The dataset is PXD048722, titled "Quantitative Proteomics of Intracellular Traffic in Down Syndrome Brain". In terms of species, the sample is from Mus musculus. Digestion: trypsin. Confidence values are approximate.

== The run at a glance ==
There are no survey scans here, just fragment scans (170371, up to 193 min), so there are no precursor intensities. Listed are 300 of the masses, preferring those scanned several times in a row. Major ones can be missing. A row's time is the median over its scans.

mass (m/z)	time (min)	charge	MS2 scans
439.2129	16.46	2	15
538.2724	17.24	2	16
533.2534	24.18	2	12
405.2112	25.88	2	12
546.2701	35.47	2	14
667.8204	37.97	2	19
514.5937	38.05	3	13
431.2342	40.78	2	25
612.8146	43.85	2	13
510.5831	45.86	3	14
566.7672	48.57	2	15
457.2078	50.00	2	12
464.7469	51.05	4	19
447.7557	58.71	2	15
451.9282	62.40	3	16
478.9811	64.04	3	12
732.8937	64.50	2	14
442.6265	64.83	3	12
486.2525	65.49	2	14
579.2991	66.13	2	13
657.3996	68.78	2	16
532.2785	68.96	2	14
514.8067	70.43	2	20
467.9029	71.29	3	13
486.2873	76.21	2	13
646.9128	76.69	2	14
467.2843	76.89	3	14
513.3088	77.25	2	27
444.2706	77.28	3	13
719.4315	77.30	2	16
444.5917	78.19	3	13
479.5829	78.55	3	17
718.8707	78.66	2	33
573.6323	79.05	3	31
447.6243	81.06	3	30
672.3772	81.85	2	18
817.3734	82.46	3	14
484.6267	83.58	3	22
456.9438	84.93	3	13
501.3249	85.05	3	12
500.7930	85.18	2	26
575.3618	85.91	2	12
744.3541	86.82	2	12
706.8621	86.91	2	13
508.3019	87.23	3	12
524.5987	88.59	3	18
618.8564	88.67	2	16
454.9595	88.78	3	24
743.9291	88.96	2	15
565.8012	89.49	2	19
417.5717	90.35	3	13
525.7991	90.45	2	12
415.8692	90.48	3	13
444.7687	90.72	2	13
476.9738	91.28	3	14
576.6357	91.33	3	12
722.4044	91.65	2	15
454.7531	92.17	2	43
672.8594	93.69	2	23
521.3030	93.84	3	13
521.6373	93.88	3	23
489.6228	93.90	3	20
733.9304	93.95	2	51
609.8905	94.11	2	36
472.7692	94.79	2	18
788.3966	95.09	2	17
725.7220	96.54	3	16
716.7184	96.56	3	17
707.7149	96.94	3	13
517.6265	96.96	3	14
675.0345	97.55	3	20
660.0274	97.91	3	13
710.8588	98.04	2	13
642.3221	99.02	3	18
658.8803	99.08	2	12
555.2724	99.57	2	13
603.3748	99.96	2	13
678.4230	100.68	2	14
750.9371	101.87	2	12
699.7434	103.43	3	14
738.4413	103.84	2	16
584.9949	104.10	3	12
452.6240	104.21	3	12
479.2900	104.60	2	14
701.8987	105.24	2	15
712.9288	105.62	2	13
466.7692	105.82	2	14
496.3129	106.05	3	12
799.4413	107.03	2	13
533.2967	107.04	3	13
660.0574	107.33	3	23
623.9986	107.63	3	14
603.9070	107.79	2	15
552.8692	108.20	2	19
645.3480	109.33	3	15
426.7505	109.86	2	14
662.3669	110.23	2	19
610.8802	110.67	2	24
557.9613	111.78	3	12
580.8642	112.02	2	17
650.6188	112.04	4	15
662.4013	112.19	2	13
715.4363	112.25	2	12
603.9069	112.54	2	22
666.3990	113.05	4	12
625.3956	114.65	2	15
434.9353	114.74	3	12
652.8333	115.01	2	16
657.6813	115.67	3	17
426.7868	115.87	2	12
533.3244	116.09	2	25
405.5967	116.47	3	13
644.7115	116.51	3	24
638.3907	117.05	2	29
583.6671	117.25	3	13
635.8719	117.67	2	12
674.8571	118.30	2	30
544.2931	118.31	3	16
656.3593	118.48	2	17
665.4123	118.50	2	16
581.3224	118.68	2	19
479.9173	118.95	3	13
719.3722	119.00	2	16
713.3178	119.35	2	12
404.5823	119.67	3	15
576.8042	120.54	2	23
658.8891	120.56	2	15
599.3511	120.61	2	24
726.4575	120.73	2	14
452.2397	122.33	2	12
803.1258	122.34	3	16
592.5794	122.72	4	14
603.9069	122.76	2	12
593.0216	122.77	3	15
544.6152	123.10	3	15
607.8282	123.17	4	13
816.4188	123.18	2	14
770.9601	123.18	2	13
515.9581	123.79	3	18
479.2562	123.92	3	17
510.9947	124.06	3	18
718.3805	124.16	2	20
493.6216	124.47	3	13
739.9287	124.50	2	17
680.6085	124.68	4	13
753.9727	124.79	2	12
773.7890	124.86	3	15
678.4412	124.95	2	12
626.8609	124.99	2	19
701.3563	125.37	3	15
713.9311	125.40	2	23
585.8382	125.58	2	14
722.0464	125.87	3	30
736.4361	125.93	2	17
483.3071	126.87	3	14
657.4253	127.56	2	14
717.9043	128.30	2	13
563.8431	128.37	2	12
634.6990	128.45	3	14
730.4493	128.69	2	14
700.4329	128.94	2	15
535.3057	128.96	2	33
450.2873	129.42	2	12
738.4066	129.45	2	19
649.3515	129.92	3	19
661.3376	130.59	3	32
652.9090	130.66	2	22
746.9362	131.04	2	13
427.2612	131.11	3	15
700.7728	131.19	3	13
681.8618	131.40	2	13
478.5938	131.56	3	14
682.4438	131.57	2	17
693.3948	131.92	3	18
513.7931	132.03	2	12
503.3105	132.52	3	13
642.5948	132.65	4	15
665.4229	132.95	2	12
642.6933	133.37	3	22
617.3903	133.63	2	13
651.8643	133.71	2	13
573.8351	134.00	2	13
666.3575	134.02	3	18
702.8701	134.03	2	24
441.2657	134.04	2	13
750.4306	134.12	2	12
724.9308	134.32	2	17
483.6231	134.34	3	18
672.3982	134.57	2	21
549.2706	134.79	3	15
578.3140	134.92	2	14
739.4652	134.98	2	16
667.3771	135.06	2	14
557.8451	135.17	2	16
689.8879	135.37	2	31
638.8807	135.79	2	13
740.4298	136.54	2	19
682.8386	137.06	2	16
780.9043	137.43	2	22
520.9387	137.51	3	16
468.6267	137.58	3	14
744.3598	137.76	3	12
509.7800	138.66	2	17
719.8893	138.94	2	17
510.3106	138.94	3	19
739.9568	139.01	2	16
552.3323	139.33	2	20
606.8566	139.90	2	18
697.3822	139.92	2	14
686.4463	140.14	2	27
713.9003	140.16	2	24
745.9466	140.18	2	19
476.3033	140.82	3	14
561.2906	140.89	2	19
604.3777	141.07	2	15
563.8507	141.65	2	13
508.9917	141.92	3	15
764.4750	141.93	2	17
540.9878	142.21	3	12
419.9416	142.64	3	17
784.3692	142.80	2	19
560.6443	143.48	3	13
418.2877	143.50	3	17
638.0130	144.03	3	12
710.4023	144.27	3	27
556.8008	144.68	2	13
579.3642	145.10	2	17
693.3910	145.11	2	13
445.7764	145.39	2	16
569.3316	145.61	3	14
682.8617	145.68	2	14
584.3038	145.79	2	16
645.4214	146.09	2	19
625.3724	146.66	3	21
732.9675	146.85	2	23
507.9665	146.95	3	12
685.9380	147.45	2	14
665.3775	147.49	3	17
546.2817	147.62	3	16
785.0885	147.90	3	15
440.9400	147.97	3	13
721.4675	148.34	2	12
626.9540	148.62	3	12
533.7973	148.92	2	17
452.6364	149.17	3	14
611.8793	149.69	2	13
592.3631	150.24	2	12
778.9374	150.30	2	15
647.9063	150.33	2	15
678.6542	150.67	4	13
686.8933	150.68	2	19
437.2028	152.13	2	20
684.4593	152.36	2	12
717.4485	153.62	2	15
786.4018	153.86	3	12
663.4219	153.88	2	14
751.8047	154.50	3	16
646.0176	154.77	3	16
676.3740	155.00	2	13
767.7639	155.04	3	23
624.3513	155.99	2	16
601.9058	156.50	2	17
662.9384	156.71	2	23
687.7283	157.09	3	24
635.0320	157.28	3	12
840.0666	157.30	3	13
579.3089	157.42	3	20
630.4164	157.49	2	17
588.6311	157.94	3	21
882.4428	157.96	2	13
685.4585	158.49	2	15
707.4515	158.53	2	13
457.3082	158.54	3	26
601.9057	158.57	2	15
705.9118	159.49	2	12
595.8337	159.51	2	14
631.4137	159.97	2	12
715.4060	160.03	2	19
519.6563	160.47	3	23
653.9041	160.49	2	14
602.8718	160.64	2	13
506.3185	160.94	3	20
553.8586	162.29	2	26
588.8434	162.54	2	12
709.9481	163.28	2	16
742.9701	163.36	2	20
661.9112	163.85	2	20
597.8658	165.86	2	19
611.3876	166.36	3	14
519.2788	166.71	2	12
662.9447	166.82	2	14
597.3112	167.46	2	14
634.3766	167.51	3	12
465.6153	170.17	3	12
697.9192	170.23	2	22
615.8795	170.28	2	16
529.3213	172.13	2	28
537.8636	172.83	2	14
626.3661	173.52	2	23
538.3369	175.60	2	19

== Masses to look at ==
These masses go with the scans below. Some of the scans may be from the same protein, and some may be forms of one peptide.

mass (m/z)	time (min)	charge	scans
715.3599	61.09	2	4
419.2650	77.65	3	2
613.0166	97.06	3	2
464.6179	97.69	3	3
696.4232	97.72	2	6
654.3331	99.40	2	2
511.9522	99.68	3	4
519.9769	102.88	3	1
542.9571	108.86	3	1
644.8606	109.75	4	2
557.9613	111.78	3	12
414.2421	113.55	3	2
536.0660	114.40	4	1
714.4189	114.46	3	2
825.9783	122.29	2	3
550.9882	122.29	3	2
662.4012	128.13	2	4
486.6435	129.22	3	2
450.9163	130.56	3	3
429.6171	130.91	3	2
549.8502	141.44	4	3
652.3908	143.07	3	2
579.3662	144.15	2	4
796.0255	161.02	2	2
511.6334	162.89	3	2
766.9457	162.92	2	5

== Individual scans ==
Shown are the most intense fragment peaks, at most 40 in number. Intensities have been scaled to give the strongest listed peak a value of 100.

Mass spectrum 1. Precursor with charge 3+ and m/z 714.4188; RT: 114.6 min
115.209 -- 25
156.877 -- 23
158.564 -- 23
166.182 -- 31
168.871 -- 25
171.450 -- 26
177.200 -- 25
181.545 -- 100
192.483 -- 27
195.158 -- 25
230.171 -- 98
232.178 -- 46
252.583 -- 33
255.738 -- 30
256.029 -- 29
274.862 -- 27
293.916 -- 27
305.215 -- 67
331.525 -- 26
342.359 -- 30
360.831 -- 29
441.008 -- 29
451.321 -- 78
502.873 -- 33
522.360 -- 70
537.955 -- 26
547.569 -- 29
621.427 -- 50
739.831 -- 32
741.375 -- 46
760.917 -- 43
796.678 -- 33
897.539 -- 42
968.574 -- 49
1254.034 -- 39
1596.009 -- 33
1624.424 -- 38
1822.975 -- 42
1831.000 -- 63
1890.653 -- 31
Top candidate: [TMTpro]-TYGDK[TMTpro]AFEVAK[TMTpro] (0.99)
From: Glycerol-3-phosphate dehydrogenase, mitochondrial (Gpd2, Q64521)
Peaks accounted for:
ion	m/z
y1	451.321
y2	522.360
y3	621.427
y5	897.539
y6	968.574
b4	741.375
b8++	760.917
whole tag	305.215

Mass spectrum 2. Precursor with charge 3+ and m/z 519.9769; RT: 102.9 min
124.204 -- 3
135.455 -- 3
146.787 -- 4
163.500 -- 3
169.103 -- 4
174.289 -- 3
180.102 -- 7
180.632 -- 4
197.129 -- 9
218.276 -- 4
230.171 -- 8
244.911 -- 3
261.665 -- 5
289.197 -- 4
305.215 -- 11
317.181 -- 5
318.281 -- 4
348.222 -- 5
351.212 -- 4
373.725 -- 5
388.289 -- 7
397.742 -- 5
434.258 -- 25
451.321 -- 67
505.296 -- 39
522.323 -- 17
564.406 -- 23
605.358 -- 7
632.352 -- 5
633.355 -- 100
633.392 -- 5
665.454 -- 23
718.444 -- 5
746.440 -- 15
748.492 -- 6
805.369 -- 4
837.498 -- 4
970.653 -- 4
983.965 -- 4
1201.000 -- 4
Top candidate: [TMTpro]-EAQLM[Oxidation]TLK[TMTpro] (0.99)
From: Glycerol-3-phosphate dehydrogenase, mitochondrial (Gpd2, Q64521)
Peaks accounted for:
ion	m/z
y1	451.321
y2	564.406
y3	665.454
b1	434.258
b2	505.296
b3	633.355
b4	746.440
y4-CH4SO	748.492
y4-H2O++	397.742
a3	605.358
a4	718.444
whole tag	305.215

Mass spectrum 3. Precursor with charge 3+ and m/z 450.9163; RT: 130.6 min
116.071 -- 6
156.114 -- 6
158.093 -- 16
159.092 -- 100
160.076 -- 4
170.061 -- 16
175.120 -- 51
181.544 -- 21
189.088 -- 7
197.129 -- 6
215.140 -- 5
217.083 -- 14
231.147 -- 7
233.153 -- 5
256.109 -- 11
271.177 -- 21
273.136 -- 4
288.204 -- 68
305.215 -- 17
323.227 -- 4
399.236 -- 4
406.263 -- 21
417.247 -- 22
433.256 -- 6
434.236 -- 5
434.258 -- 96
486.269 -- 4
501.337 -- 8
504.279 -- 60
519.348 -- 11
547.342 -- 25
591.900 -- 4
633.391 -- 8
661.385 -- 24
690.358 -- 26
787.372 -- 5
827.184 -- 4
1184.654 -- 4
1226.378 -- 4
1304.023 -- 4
Top candidate: [TMTpro]-ELNWSELR (0.99)
From: Glycerol-3-phosphate dehydrogenase, mitochondrial (Gpd2, Q64521)
Peaks accounted for:
ion	m/z
y1	175.120
y2	288.204
y3	417.247
y4	504.279
y5	690.358
b1	434.258
b2	547.342
b3	661.385
y1-NH3	158.093
y2-NH3	271.177
y3-H2O	399.236
y4-H2O	486.269
y6-NH3	787.372
a1	406.263
a2	519.348
a3	633.391
SE-CO internal	189.088
SE internal	217.083
imm(W)	159.092
whole tag	305.215

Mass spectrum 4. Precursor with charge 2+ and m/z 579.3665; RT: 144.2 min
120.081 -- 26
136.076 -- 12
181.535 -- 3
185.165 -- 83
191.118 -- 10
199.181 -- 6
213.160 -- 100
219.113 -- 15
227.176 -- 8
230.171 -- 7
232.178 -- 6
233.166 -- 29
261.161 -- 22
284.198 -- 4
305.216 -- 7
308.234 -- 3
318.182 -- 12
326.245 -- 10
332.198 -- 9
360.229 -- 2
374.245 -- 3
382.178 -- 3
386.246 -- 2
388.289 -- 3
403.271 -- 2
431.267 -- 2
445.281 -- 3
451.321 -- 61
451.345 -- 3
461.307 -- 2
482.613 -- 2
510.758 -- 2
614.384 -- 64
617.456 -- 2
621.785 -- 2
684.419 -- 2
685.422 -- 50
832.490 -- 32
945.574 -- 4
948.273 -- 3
Top candidate: VLIFAYK[TMTpro] (0.98)
From: Tripeptidyl-peptidase 2 (Tpp2, Q64514)
Peaks accounted for:
ion	m/z
y1	451.321
y2	614.384
y3	685.422
y4	832.490
y5	945.574
b2	213.160
b3	326.245
b3-H2O	308.234
a2	185.165
FA-CO internal	191.118
LI-CO internal	199.181
FA internal	219.113
LI internal	227.176
IF-CO internal	233.166
IF internal	261.161
IFA internal	332.198
LIF internal	374.245
FAY internal	382.178
LIFA internal	445.281
imm(F)	120.081
imm(Y)	136.076
whole tag	305.216

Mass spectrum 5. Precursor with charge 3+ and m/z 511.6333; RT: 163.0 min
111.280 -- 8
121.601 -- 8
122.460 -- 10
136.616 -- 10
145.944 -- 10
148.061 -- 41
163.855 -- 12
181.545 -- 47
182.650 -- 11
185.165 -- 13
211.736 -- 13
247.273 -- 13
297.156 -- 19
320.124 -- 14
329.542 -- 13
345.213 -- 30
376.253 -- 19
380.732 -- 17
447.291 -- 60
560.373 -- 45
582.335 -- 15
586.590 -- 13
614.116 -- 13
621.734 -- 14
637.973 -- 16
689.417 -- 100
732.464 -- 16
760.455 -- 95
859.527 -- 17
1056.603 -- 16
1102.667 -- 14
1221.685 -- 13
Top candidate: [TMTpro]-AALEAVGGTVVLE (0.99)
From: Large ribosomal subunit protein bL12m (Mrpl12, Q9DB15)
Peaks accounted for:
ion	m/z
y1	148.061
b1	376.253
b2	447.291
b3	560.373
b4	689.417
b5	760.455
b6	859.527
b9-H2O	1056.603
a5	732.464

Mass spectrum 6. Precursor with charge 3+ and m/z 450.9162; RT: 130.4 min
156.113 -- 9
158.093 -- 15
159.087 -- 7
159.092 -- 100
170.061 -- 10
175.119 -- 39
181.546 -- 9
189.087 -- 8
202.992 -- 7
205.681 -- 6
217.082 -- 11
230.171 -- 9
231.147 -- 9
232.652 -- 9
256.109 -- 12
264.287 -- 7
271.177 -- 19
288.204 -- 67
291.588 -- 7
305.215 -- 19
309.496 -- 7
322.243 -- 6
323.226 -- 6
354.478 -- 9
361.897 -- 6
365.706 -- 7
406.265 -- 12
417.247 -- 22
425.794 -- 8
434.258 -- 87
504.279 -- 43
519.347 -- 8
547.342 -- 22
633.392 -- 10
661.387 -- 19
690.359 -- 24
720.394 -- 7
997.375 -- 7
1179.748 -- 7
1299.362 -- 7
The same precursor as scan 3 and at about the same time. The peaks in common include that scan's b1, b2, b3, y1, y2, y3, y4 and y5.
Top candidate: [TMTpro]-ELNWSELR (0.99)
From: Glycerol-3-phosphate dehydrogenase, mitochondrial (Gpd2, Q64521)
Peaks accounted for:
ion	m/z
y1	175.119
y2	288.204
y3	417.247
y4	504.279
y5	690.359
b1	434.258
b2	547.342
b3	661.387
y1-NH3	158.093
y2-NH3	271.177
a1	406.265
a2	519.347
a3	633.392
SE-CO internal	189.087
SE internal	217.082
imm(W)	159.092
whole tag	305.215

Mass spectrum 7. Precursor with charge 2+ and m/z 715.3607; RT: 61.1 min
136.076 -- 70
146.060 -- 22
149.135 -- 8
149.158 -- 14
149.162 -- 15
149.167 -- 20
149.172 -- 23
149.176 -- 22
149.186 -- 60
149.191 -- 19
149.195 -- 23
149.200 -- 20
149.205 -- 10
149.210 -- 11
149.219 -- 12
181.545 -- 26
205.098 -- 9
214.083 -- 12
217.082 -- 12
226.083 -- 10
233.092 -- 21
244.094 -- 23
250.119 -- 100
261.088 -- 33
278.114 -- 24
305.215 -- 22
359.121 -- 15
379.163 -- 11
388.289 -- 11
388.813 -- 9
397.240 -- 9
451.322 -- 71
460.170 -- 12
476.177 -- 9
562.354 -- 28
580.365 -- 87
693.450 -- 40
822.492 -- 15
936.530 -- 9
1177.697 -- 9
Top candidate: [Acetyl]-M[Oxidation]REFMPEK[TMTpro] (0.15) / [Acetyl]-MREFM[Oxidation]PEK[TMTpro] (0.10)
From: Uncharacterized protein (Zfp945, Q8BSA4), if the peptide is right
Peaks accounted for (first sequence):
ion	m/z
y1	451.322
y2	580.365
y2-H2O	562.354
whole tag	305.215

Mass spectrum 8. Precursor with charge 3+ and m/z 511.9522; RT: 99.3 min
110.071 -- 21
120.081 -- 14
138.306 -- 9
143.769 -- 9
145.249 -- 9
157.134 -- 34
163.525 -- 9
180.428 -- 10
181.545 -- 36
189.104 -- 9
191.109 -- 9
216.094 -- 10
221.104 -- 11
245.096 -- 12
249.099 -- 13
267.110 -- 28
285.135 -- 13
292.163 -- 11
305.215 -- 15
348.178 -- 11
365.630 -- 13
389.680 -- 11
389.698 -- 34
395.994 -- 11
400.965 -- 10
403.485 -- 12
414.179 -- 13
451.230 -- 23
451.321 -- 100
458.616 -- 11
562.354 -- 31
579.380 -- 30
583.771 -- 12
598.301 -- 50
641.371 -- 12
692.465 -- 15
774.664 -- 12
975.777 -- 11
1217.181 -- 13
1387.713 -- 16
Top candidate: ALEHFPM[Oxidation]LQK[TMTpro] (0.99)
From: Glycerol-3-phosphate dehydrogenase, mitochondrial (Gpd2, Q64521)
Peaks accounted for:
ion	m/z
y1	451.321
y2	579.380
y3	692.465
b4	451.230
b5	598.301
b6++	348.178
y2-NH3	562.354
a2	157.134
PM[Oxidation] internal	245.096
EH-H2O internal	249.099
EH internal	267.110
HF internal	285.135
EHF internal	414.179
imm(H)	110.071
imm(F)	120.081
whole tag	305.215

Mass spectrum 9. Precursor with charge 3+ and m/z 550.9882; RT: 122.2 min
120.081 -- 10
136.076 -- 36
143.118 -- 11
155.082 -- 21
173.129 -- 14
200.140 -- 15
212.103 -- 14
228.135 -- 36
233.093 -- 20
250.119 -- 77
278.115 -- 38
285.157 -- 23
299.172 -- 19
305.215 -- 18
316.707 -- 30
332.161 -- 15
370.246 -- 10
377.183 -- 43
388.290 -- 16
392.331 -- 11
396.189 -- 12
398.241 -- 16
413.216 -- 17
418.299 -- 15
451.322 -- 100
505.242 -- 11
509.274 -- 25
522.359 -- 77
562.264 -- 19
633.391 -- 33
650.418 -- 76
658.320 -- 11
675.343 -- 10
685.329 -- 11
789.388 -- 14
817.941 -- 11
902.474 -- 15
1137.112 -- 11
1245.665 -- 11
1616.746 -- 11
Top candidate: NYVQGINLVQAK[TMTpro] (0.99)
From: Large ribosomal subunit protein bL12m (Mrpl12, Q9DB15)
Peaks accounted for:
ion	m/z
y1	451.322
y2	522.359
y3	650.418
b2	278.115
b3	377.183
b4	505.242
b5	562.264
b6	675.343
b7	789.388
b8	902.474
y3-NH3	633.391
b6-NH3	658.320
a2	250.119
VQ-CO internal	200.140
VQ internal	228.135
VQG internal	285.157
QGI internal	299.172
VQGI internal	398.241
QGIN internal	413.216
imm(Y)	136.076
whole tag	305.215

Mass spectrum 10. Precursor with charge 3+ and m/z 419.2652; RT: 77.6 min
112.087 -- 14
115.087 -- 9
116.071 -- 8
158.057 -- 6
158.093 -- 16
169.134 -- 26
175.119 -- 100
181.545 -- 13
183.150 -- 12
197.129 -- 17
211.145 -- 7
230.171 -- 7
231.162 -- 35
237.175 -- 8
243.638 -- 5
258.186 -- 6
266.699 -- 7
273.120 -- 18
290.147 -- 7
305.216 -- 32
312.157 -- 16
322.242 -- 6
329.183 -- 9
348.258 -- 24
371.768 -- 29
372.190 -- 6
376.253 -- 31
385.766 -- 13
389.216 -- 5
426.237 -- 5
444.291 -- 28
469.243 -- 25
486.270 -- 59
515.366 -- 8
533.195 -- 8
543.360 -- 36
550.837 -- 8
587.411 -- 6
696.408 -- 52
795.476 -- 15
Top candidate: [TMTpro]-RVPIPVDR (0.99)
From: Glycerol-3-phosphate dehydrogenase, mitochondrial (Gpd2, Q64521)
Peaks accounted for:
ion	m/z
y1	175.119
y2	290.147
y3	389.216
y4	486.270
y4++	243.638
y6	696.408
y7	795.476
b1++	231.162
b4++	385.766
y1-NH3	158.093
y2-NH3	273.120
y3-NH3	372.190
y4-NH3	469.243
b2-NH3	543.360
VP-CO internal	169.134
PI-CO internal	183.150
VP internal	197.129
PI internal	211.145
PVD internal	312.157
imm(R-NH3)	112.087
whole tag	305.216

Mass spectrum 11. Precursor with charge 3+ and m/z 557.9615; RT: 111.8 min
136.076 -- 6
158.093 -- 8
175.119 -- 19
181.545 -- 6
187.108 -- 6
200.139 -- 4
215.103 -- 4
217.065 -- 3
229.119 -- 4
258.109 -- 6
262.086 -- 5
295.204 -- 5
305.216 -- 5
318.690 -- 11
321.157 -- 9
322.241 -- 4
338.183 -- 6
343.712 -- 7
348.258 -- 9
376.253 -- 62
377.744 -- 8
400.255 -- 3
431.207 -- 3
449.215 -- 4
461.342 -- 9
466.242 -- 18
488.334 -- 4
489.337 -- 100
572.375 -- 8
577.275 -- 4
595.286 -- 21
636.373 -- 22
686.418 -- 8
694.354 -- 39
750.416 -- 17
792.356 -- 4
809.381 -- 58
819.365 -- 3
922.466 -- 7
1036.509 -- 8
Top candidate: [TMTpro]-AIM[Oxidation]NLDVEQYR (0.99)
From: Glycerol-3-phosphate dehydrogenase, mitochondrial (Gpd2, Q64521)
Peaks accounted for:
ion	m/z
y1	175.119
y2	338.183
y3	466.242
y4	595.286
y5	694.354
y6	809.381
y7	922.466
y8	1036.509
b1	376.253
b2	489.337
b3	636.373
b4	750.416
y1-NH3	158.093
y2-NH3	321.157
y3-NH3	449.215
y4-H2O	577.275
y6-NH3	792.356
b3-CH4SO	572.375
b4-CH4SO	686.418
a1	348.258
a2	461.342
DV-CO internal	187.108
DV internal	215.103
LD internal	229.119
EQ internal	258.109
M[Oxidation]N internal	262.086
imm(Y)	136.076
whole tag	305.216

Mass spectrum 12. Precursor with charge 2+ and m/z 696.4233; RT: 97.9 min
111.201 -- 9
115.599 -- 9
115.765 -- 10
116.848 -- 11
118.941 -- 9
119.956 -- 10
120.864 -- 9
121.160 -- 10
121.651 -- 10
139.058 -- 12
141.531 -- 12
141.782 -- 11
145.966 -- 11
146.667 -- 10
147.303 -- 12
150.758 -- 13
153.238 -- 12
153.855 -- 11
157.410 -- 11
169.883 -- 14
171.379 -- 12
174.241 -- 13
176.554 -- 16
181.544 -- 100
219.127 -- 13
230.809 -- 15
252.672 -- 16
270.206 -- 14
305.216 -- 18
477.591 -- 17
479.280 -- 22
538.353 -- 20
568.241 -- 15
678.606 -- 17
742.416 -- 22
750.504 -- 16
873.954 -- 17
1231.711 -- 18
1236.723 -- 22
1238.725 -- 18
Top candidate: [TMTpro]-SSYVLSK[TMTpro] (0.90)
From: Glycerol-3-phosphate dehydrogenase, mitochondrial (Gpd2, Q64521)
Peaks accounted for:
ion	m/z
y2	538.353
y4	750.504
b2	479.280
whole tag	305.216

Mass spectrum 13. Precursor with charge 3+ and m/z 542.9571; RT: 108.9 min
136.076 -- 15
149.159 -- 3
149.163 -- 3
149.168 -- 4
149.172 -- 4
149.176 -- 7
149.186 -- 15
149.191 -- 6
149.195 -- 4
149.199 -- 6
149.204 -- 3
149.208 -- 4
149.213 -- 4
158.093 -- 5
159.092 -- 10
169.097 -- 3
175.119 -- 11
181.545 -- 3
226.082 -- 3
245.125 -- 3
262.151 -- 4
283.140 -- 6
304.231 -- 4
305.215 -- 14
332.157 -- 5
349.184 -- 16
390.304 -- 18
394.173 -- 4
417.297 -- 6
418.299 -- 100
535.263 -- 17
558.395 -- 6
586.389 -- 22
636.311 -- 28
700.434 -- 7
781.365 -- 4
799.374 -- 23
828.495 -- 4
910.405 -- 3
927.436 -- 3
Top candidate: [TMTpro]-LPANQYTWSSR (0.99)
From: Tripeptidyl-peptidase 2 (Tpp2, Q64514)
Peaks accounted for:
ion	m/z
y1	175.119
y2	262.151
y3	349.184
y4	535.263
y5	636.311
y6	799.374
y7	927.436
b1	418.299
b3	586.389
b4	700.434
b5	828.495
y1-NH3	158.093
y2-NH3	245.125
y3-NH3	332.157
y6-H2O	781.365
y7-NH3	910.405
a1	390.304
a3	558.395
PA internal	169.097
PAN internal	283.140
imm(Y)	136.076
imm(W)	159.092
whole tag	305.215

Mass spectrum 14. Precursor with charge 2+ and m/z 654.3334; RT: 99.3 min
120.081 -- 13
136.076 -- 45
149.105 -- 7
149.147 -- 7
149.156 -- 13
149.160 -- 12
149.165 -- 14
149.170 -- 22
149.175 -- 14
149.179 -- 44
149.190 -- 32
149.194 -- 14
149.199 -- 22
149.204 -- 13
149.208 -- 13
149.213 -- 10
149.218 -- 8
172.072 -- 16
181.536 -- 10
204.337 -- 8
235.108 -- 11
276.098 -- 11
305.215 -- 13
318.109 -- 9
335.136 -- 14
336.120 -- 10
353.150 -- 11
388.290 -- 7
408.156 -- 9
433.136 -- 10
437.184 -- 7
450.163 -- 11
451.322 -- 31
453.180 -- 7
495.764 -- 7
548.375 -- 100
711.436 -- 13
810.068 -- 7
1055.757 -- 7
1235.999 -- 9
Top candidate: NGYDFYPK[TMTpro] (0.99)
From: Tripeptidyl-peptidase 2 (Tpp2, Q64514)
Peaks accounted for:
ion	m/z
y1	451.322
y2	548.375
y3	711.436
b2	172.072
b3	335.136
b4	450.163
b3-NH3	318.109
b4-NH3	433.136
GYD internal	336.120
imm(F)	120.081
imm(Y)	136.076
whole tag	305.215

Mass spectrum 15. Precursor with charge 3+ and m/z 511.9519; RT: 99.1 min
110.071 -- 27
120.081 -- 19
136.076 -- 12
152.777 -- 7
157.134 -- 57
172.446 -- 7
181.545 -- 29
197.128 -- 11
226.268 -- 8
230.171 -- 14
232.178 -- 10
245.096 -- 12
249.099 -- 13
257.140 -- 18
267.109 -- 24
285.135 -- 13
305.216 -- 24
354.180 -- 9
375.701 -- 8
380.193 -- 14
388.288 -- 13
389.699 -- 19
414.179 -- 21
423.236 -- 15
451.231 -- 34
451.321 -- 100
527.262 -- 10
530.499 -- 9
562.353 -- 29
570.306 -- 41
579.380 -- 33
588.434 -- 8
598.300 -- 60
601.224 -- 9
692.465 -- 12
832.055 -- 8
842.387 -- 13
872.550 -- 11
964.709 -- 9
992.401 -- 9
Same precursor as scan 8 and at about the same time. Shared peaks include that scan's b4, b5, y1, y2 and y3.
Top candidate: ALEHFPM[Oxidation]LQK[TMTpro] (0.98)
From: Glycerol-3-phosphate dehydrogenase, mitochondrial (Gpd2, Q64521)
Peaks accounted for:
ion	m/z
y1	451.321
y2	579.380
y3	692.465
b4	451.231
b5	598.300
b7	842.387
y2-NH3	562.353
y5-CH4SO	872.550
a2	157.134
a4	423.236
a5	570.306
PM[Oxidation] internal	245.096
EH-H2O internal	249.099
HF-CO internal	257.140
EH internal	267.109
HF internal	285.135
LEH internal	380.193
EHF internal	414.179
LEHF internal	527.262
imm(H)	110.071
imm(F)	120.081
whole tag	305.216

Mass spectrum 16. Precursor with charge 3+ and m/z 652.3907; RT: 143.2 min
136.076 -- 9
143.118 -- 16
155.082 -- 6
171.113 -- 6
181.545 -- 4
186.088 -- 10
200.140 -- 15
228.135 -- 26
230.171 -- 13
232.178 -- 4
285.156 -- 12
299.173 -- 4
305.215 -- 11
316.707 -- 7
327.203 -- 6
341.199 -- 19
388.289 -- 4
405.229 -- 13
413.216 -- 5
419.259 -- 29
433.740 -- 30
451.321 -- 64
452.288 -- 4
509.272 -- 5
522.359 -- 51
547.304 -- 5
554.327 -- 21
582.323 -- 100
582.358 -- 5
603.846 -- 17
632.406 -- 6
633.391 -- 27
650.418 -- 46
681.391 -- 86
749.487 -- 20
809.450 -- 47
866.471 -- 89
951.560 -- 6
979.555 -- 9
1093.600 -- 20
Compared with scan 9, the neutral mass is about 304.21 Da heavier. The peaks in common include that scan's y1, y2 and y3. Moved by the same mass: that scan's b2 to 582.323, b3 to 681.391, b4 to 809.450, b5 to 866.471, b6 to 979.555.
Top candidate: [TMTpro]-NYVQGINLVQAK[TMTpro] (0.99)
From: Large ribosomal subunit protein bL12m (Mrpl12, Q9DB15)
Peaks accounted for:
ion	m/z
y1	451.321
y2	522.359
y3	650.418
y4	749.487
b1	419.259
b2	582.323
b3	681.391
b4	809.450
b5	866.471
b6	979.555
b7	1093.600
y3-H2O	632.406
y3-NH3	633.391
a2	554.327
a6	951.560
GI-CO internal	143.118
GI internal	171.113
QG internal	186.088
VQ-CO internal	200.140
VQ internal	228.135
VQG internal	285.156
QGI internal	299.173
NLV internal	327.203
QGIN internal	413.216
imm(Y)	136.076
whole tag	305.215

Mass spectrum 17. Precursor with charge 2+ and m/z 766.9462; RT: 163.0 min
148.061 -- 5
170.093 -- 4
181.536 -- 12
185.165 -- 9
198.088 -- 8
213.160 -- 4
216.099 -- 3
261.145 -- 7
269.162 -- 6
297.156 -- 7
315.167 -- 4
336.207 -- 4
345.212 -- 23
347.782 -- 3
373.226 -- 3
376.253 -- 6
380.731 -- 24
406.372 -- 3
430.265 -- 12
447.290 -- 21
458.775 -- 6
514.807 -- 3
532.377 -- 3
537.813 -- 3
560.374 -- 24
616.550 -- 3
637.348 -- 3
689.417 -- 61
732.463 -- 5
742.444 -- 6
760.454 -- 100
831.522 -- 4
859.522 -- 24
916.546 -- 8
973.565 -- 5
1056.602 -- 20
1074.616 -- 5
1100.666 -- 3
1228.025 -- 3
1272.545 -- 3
Same neutral mass as scan 5, in a different charge state and at about the same time. The peaks in common include scan 5's b1, b2, b3, b4, b5, b6 and y1.
Top candidate: [TMTpro]-AALEAVGGTVVLE (0.99)
From: Large ribosomal subunit protein bL12m (Mrpl12, Q9DB15)
Peaks accounted for:
ion	m/z
y1	148.061
y2	261.145
b1	376.253
b2	447.290
b3	560.374
b4	689.417
b5	760.454
b6	859.522
b7	916.546
b8	973.565
b9	1074.616
b5-H2O	742.444
b9-H2O	1056.602
a3	532.377
a5	732.463
a6	831.522
VL-CO internal	185.165
GGT-H2O internal	198.088
VL internal	213.160
GGT internal	216.099
VGGT internal	315.167

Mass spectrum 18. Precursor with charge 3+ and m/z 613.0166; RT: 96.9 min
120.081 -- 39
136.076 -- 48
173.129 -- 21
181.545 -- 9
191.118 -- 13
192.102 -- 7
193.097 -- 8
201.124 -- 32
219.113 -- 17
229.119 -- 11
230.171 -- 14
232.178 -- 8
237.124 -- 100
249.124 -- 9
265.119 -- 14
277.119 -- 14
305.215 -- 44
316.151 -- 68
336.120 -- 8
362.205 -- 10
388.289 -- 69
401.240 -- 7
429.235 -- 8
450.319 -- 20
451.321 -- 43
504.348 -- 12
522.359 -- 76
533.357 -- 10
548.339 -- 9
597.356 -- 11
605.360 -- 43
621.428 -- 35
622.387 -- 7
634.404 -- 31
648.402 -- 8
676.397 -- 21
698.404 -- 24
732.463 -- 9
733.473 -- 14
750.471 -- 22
Relative to scan 1, this peptide measures about 304.21 Da lighter. The peaks in common include that scan's y1, y2 and y3.
Top candidate: TYGDK[TMTpro]AFEVAK[TMTpro] (0.99)
From: Glycerol-3-phosphate dehydrogenase, mitochondrial (Gpd2, Q64521)
Peaks accounted for:
ion	m/z
y1	451.321
y2	522.359
y3	621.428
y4	750.471
b2	265.119
y2-H2O	504.348
y4-H2O	732.463
a2	237.124
YGD internal	336.120
GDK[TMTpro] internal	605.360
GDK[TMTpro]A internal	676.397
imm(F)	120.081
imm(Y)	136.076
whole tag	305.215

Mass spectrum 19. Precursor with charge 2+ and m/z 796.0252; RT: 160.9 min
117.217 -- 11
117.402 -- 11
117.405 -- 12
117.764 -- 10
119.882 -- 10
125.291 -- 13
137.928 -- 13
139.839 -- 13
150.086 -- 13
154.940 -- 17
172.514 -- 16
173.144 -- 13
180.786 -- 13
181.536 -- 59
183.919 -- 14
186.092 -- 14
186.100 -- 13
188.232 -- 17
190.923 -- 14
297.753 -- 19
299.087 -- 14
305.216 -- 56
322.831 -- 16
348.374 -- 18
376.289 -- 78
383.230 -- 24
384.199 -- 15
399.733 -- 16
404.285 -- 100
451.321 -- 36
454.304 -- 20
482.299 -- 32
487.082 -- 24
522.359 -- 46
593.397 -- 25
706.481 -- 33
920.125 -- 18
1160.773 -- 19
Top candidate: [TMTpro]-VPITAVIAAK[TMTpro] (0.99)
From: Tripeptidyl-peptidase 2 (Tpp2, Q64514)
Peaks accounted for:
ion	m/z
y1	451.321
y2	522.359
y3	593.397
y4	706.481
b1	404.285
a1	376.289
PITA internal	383.230
PITAV internal	482.299
whole tag	305.216

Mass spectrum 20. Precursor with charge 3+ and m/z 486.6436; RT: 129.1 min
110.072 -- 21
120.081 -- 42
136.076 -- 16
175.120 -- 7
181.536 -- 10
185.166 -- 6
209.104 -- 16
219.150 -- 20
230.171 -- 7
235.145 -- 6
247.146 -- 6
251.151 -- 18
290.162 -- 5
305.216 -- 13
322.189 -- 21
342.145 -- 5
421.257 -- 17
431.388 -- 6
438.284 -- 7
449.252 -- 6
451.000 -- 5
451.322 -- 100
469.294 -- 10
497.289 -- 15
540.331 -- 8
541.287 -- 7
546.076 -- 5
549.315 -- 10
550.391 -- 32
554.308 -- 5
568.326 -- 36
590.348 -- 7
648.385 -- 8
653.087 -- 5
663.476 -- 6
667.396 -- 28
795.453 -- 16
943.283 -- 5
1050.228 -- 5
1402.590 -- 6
Top candidate: FVLHAVQLVK[TMTpro] (0.99)
From: Tripeptidyl-peptidase 2 (Tpp2, Q64514)
Peaks accounted for:
ion	m/z
y1	451.322
y2	550.391
y3	663.476
b2	247.146
b4	497.289
b5	568.326
b6	667.396
b7	795.453
a2	219.150
a4	469.294
a5	540.331
HA internal	209.104
LH internal	251.151
LHA internal	322.189
VLHA internal	421.257
imm(H)	110.072
imm(F)	120.081
whole tag	305.216

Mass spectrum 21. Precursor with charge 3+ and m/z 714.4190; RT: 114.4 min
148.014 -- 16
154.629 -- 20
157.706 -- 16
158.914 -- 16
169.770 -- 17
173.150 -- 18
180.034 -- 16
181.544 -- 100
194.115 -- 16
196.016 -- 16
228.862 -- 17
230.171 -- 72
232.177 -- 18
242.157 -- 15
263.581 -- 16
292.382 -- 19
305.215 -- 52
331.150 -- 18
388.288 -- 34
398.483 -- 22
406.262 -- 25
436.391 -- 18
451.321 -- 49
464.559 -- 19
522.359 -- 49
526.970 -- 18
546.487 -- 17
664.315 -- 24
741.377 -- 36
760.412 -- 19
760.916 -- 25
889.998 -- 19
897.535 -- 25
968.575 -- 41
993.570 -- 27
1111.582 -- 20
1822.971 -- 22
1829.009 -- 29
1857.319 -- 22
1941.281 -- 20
Same precursor as scan 1 and at about the same time. Recurring here: that scan's b4, b8++, y1, y2, y5 and y6.
Top candidate: [TMTpro]-TYGDK[TMTpro]AFEVAK[TMTpro] (0.99)
From: Glycerol-3-phosphate dehydrogenase, mitochondrial (Gpd2, Q64521)
Peaks accounted for:
ion	m/z
y1	451.321
y2	522.359
y5	897.535
y6	968.575
b1	406.262
b4	741.377
b8++	760.916
whole tag	305.215

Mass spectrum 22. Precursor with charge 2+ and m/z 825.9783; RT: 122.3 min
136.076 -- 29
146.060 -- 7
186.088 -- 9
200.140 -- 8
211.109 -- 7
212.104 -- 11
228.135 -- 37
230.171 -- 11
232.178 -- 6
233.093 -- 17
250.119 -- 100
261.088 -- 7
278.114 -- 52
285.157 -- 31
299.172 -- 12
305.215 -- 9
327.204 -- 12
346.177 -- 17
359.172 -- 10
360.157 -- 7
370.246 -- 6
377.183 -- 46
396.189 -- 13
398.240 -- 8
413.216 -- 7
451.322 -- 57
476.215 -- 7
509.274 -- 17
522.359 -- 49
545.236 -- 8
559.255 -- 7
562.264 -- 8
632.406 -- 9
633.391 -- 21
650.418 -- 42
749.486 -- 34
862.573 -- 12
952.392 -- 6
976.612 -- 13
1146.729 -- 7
The same neutral mass as scan 9, in a different charge state and at about the same time. Shared peaks include that scan's b2, b3, b5, y1, y2 and y3.
Top candidate: NYVQGINLVQAK[TMTpro] (0.99)
From: Large ribosomal subunit protein bL12m (Mrpl12, Q9DB15)
Peaks accounted for:
ion	m/z
y1	451.322
y2	522.359
y3	650.418
y4	749.486
y5	862.573
y6	976.612
y8	1146.729
b2	278.114
b3	377.183
b5	562.264
y3-H2O	632.406
y3-NH3	633.391
b2-NH3	261.088
b3-H2O	359.172
b3-NH3	360.157
b5-NH3	545.236
a2	250.119
QG internal	186.088
VQ-CO internal	200.140
VQ internal	228.135
VQG internal	285.157
QGI internal	299.172
NLV internal	327.204
VQGI internal	398.240
QGIN internal	413.216
imm(Y)	136.076
whole tag	305.215

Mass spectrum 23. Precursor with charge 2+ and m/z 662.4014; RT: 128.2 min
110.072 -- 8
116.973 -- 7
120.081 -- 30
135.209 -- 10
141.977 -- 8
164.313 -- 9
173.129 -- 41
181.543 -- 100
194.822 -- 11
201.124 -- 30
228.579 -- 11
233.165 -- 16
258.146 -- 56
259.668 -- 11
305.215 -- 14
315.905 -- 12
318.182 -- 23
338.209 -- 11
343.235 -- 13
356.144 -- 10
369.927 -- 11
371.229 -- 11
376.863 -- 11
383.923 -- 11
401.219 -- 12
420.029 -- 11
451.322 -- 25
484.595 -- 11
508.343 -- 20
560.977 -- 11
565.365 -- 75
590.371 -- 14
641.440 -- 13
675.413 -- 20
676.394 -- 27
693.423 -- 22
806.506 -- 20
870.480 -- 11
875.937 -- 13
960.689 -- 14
Top candidate: TVGLFLQGGK[TMTpro] (0.99)
From: Glycerol-3-phosphate dehydrogenase, mitochondrial (Gpd2, Q64521)
Peaks accounted for:
ion	m/z
y1	451.322
y2	508.343
y3	565.365
y4	693.423
y5	806.506
b2	201.124
b3	258.146
b4	371.229
y4-H2O	675.413
y4-NH3	676.394
a2	173.129
a4	343.235
GLF internal	318.182
imm(F)	120.081
whole tag	305.215

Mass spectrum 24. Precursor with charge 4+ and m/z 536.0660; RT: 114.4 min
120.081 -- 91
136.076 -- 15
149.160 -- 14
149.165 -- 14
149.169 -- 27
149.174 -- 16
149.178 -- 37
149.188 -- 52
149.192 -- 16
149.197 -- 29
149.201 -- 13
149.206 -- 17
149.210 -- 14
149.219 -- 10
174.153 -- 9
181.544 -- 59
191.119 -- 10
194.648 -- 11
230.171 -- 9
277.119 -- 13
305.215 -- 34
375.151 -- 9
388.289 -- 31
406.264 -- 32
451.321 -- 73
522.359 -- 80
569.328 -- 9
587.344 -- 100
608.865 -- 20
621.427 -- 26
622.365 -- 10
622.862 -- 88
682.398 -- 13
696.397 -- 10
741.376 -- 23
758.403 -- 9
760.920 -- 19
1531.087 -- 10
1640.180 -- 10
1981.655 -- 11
The same neutral mass as scan 21, at another charge and at about the same time. Recurring here: scan 21's b1, b4, b8++, y1 and y2.
Top candidate: [TMTpro]-TYGDK[TMTpro]AFEVAK[TMTpro] (0.99)
From: Glycerol-3-phosphate dehydrogenase, mitochondrial (Gpd2, Q64521)
Peaks accounted for:
ion	m/z
y1	451.321
y2	522.359
y3	621.427
b1	406.264
b2	569.328
b4	741.376
b5++	587.344
b6++	622.862
b7++	696.397
b8++	760.920
FE internal	277.119
imm(F)	120.081
imm(Y)	136.076
whole tag	305.215

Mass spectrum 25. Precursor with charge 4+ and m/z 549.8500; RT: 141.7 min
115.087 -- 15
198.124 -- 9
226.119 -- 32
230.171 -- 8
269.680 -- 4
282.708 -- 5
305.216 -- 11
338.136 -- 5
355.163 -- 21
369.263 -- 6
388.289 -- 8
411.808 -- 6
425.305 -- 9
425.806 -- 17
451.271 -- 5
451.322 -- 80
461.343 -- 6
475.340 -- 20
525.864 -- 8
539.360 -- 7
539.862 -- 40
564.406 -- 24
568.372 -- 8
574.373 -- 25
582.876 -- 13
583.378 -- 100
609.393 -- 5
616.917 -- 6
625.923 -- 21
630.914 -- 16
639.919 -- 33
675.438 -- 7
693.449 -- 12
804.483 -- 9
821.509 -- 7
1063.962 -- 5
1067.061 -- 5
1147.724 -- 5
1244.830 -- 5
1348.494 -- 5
Top candidate: [TMTpro]-K[TMTpro]LVESLPQEIK[TMTpro] (0.99)
From: Large ribosomal subunit protein bL12m (Mrpl12, Q9DB15)
Peaks accounted for:
ion	m/z
y1	451.322
y2	564.406
y2++	282.708
y3	693.449
y4	821.509
b1++	369.263
b2++	425.806
b3++	475.340
b4++	539.862
b5++	583.378
b6++	639.919
y3-H2O	675.438
y4-NH3	804.483
y5-NH3++	451.271
b5-H2O++	574.373
b6-H2O++	630.914
PQ-CO internal	198.124
PQ internal	226.119
PQE internal	355.163
whole tag	305.216

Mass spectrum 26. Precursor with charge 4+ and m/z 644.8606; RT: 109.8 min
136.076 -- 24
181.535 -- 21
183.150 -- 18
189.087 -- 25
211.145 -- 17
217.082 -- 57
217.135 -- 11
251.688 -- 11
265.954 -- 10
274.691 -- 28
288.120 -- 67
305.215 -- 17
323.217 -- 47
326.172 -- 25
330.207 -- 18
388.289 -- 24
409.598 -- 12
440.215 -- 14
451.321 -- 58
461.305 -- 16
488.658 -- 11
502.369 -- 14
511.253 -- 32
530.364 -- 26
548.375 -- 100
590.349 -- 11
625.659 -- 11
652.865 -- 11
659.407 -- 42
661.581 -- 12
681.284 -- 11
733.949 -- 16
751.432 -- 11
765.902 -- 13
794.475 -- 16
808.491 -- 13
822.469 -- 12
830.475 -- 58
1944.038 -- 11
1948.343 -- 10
Top candidate: SEALAGAPLDNAPK[TMTpro]EYPPK[TMTpro] (0.90)
From: Large ribosomal subunit protein bL12m (Mrpl12, Q9DB15)
Peaks accounted for:
ion	m/z
y1	451.321
y2	548.375
y2++	274.691
y3++	323.217
y4	808.491
y7++	733.949
y18+++	830.475
b2	217.082
b3	288.120
y2-H2O	530.364
b6-H2O	511.253
a2	189.087
PL-CO internal	183.150
PL internal	211.145
PLD internal	326.172
PLDN internal	440.215
PK[TMTpro]E internal	659.407
PK[TMTpro]EY internal	822.469
imm(Y)	136.076
whole tag	305.215

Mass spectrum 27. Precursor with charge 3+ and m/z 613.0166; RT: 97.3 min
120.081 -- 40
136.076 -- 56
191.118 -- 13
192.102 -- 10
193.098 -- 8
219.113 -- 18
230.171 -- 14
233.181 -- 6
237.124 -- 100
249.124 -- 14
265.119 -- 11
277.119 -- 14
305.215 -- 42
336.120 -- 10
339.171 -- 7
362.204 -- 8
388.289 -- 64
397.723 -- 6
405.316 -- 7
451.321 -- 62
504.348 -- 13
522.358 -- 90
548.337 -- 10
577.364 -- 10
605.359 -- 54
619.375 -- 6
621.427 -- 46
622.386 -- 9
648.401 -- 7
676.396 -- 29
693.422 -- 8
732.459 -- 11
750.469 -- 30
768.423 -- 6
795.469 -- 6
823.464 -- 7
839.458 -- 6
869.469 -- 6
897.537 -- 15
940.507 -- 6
Same precursor as scan 18 and at about the same time. Recurring here: scan 18's b2, y1, y2, y3 and y4.
Top candidate: TYGDK[TMTpro]AFEVAK[TMTpro] (0.99)
From: Glycerol-3-phosphate dehydrogenase, mitochondrial (Gpd2, Q64521)
Peaks accounted for:
ion	m/z
y1	451.321
y2	522.358
y3	621.427
y4	750.469
y5	897.537
b2	265.119
b5	869.469
b6	940.507
y2-H2O	504.348
y4-H2O	732.459
a2	237.124
AF-CO internal	191.118
AF internal	219.113
FE-CO internal	249.124
FE internal	277.119
YGD internal	336.120
DK[TMTpro] internal	548.337
GDK[TMTpro] internal	605.359
DK[TMTpro]A internal	619.375
GDK[TMTpro]A internal	676.396
YGDK[TMTpro] internal	768.423
imm(F)	120.081
imm(Y)	136.076
whole tag	305.215

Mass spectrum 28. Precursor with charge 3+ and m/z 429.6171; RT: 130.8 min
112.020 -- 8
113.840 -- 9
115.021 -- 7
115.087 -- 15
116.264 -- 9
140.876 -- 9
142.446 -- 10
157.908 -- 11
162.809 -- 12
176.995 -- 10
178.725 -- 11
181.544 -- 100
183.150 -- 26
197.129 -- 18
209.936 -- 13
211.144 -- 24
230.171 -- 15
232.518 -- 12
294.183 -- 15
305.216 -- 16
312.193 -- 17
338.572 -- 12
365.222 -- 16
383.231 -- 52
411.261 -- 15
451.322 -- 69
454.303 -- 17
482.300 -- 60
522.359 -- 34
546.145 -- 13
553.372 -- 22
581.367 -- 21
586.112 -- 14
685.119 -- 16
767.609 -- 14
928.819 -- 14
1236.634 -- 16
Top candidate: VPITAVIAAK[TMTpro] (0.99)
From: Tripeptidyl-peptidase 2 (Tpp2, Q64514)
Peaks accounted for:
ion	m/z
y1	451.322
y2	522.359
b2	197.129
b4	411.261
b5	482.300
b6	581.367
a5	454.303
a6	553.372
PIT-H2O internal	294.183
PIT internal	312.193
PITA internal	383.231
whole tag	305.216

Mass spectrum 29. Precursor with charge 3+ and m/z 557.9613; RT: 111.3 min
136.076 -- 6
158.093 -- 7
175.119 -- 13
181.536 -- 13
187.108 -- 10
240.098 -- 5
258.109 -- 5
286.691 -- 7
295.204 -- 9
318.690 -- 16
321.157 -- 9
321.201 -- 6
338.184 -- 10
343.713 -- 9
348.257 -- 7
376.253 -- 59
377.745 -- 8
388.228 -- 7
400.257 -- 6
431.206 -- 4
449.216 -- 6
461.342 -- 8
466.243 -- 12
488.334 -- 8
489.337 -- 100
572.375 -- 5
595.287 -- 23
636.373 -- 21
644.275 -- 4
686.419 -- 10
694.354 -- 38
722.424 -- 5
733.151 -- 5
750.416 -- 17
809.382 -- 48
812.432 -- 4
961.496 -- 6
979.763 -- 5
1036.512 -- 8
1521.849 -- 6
The same precursor as scan 11 and at about the same time. Recurring here: scan 11's b4, y1, y2, y3, y4, y5, y6 and y8.
Top candidate: [TMTpro]-AIM[Oxidation]NLDVEQYR (0.99)
From: Glycerol-3-phosphate dehydrogenase, mitochondrial (Gpd2, Q64521)
Peaks accounted for:
ion	m/z
y1	175.119
y2	338.184
y3	466.243
y4	595.287
y5	694.354
y6	809.382
y8	1036.512
b1	376.253
b2	489.337
b3	636.373
b4	750.416
y1-NH3	158.093
y2-NH3	321.157
y3-NH3	449.216
b3-CH4SO	572.375
b4-CH4SO	686.419
b6-NH3	961.496
a1	348.257
a2	461.342
a4	722.424
EQ-H2O internal	240.098
EQ internal	258.109
imm(Y)	136.076

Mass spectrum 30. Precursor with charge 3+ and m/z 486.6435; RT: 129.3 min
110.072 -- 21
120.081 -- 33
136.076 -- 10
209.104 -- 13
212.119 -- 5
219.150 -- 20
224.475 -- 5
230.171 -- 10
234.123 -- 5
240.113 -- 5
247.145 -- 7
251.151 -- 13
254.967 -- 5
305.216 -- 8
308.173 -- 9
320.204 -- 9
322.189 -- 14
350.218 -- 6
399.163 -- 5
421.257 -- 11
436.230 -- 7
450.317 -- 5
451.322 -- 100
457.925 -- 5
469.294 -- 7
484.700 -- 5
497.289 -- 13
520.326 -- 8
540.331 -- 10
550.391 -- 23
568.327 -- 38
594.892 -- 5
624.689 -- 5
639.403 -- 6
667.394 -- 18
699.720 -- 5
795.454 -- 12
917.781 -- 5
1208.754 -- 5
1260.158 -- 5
Same precursor as scan 20 and at about the same time. Recurring here: scan 20's b2, b4, b5, b6, b7, y1 and y2.
Top candidate: FVLHAVQLVK[TMTpro] (0.99)
From: Tripeptidyl-peptidase 2 (Tpp2, Q64514)
Peaks accounted for:
ion	m/z
y1	451.322
y2	550.391
b2	247.145
b4	497.289
b5	568.327
b6	667.394
b7	795.454
a2	219.150
a4	469.294
a5	540.331
a6	639.403
HA internal	209.104
LH internal	251.151
HAV internal	308.173
LHA internal	322.189
VLH internal	350.218
VLHA internal	421.257
HAVQ internal	436.230
imm(H)	110.072
imm(F)	120.081
whole tag	305.216

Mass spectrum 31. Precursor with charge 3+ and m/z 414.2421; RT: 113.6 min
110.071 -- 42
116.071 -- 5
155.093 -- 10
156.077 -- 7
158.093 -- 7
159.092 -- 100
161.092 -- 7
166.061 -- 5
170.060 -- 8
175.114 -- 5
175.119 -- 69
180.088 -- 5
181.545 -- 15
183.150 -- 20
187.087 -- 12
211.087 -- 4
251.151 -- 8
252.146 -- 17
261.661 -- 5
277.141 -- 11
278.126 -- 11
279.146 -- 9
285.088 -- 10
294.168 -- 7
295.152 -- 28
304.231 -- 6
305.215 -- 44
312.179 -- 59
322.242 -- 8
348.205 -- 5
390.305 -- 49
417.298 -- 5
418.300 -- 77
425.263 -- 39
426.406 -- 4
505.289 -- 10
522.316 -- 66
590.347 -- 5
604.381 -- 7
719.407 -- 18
Top candidate: [TMTpro]-IWDPIHR (0.99)
From: Tripeptidyl-peptidase 2 (Tpp2, Q64514)
Peaks accounted for:
ion	m/z
y1	175.119
y2	312.179
y3	425.263
y4	522.316
y4++	261.661
b1	418.300
b2	604.381
b3	719.407
y1-NH3	158.093
y2-H2O	294.168
y2-NH3	295.152
y4-NH3	505.289
a1	390.305
IH internal	251.151
PIH internal	348.205
imm(H)	110.071
imm(W)	159.092
whole tag	305.215

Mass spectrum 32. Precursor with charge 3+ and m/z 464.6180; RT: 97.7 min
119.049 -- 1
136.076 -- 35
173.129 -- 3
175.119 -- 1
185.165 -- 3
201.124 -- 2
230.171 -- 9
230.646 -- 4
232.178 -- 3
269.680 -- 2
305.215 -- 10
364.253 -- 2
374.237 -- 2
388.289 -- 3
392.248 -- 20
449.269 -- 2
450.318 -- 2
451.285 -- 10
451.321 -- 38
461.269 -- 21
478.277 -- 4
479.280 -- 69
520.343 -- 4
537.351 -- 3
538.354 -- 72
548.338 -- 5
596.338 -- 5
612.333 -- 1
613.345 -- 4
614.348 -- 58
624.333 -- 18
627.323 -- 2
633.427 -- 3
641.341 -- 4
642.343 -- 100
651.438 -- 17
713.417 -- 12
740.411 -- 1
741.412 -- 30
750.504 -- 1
Same neutral mass as scan 12, in a different charge state and at about the same time. Recurring here: scan 12's b2, y2 and y4.
Top candidate: [TMTpro]-SSYVLSK[TMTpro] (0.99)
From: Glycerol-3-phosphate dehydrogenase, mitochondrial (Gpd2, Q64521)
Peaks accounted for:
ion	m/z
y1	451.321
y2	538.354
y2++	269.680
y3	651.438
y4	750.504
b1	392.248
b2	479.280
b3	642.343
b4	741.412
y2-H2O	520.343
y3-H2O	633.427
b2-H2O	461.269
b3-H2O	624.333
a1	364.253
a2	451.285
a3	614.348
a4	713.417
LS-CO internal	173.129
LS internal	201.124
imm(Y)	136.076
whole tag	305.215

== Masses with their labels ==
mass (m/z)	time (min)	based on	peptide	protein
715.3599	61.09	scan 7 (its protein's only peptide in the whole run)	[Acetyl]-M[Oxidation]REFMPEK[TMTpro] (only a guess)	Zfp945, if the peptide is right (rests on one peptide)
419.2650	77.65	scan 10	[TMTpro]-RVPIPVDR	Gpd2
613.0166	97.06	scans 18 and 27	TYGDK[TMTpro]AFEVAK[TMTpro]	Gpd2
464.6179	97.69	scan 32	[TMTpro]-SSYVLSK[TMTpro]	Gpd2
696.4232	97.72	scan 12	[TMTpro]-SSYVLSK[TMTpro]	Gpd2
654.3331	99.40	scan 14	NGYDFYPK[TMTpro]	Tpp2
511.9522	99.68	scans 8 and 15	ALEHFPM[Oxidation]LQK[TMTpro]	Gpd2
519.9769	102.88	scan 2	[TMTpro]-EAQLM[Oxidation]TLK[TMTpro]	Gpd2
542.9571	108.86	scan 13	[TMTpro]-LPANQYTWSSR	Tpp2
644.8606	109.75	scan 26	SEALAGAPLDNAPK[TMTpro]EYPPK[TMTpro]	Mrpl12
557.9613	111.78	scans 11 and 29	[TMTpro]-AIM[Oxidation]NLDVEQYR	Gpd2
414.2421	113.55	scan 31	[TMTpro]-IWDPIHR	Tpp2
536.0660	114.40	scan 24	[TMTpro]-TYGDK[TMTpro]AFEVAK[TMTpro]	Gpd2
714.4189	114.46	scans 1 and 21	[TMTpro]-TYGDK[TMTpro]AFEVAK[TMTpro]	Gpd2
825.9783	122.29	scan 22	NYVQGINLVQAK[TMTpro]	Mrpl12
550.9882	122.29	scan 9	NYVQGINLVQAK[TMTpro]	Mrpl12
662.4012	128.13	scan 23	TVGLFLQGGK[TMTpro]	Gpd2
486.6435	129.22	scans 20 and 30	FVLHAVQLVK[TMTpro]	Tpp2
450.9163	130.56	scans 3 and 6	[TMTpro]-ELNWSELR	Gpd2
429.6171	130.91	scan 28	VPITAVIAAK[TMTpro]	Tpp2
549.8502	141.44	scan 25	[TMTpro]-K[TMTpro]LVESLPQEIK[TMTpro]	Mrpl12
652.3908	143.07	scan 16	[TMTpro]-NYVQGINLVQAK[TMTpro]	Mrpl12
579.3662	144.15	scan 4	VLIFAYK[TMTpro]	Tpp2
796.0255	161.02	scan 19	[TMTpro]-VPITAVIAAK[TMTpro]	Tpp2
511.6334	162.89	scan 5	[TMTpro]-AALEAVGGTVVLE	Mrpl12
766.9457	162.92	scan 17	[TMTpro]-AALEAVGGTVVLE	Mrpl12

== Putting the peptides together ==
- Scans 1, 2, 3, 6, 8, 10, 11, 12, 15, 18, 21, 23, 24, 27, 29 and 32: 8 peptides of Glycerol-3-phosphate dehydrogenase, mitochondrial (Gpd2, Q64521). These scans cover residues 58-65, 125-135, 191-197, 200-209, 464-473, 500-510, 580-587 and 715-722 of its 727 residues.
- Scans 4, 13, 14, 19, 20, 28, 30 and 31: 6 peptides of Tripeptidyl-peptidase 2 (Tpp2, Q64514). These scans cover residues 116-123, 137-143, 402-412, 629-638, 688-697 and 1194-1200 of its 1262 residues.
- Scans 5, 9, 16, 17, 22, 25 and 26: 4 peptides of Large ribosomal subunit protein bL12m (Mrpl12, Q9DB15). These scans cover residues 46-64, 154-176 and 189-201 of its 201 residues.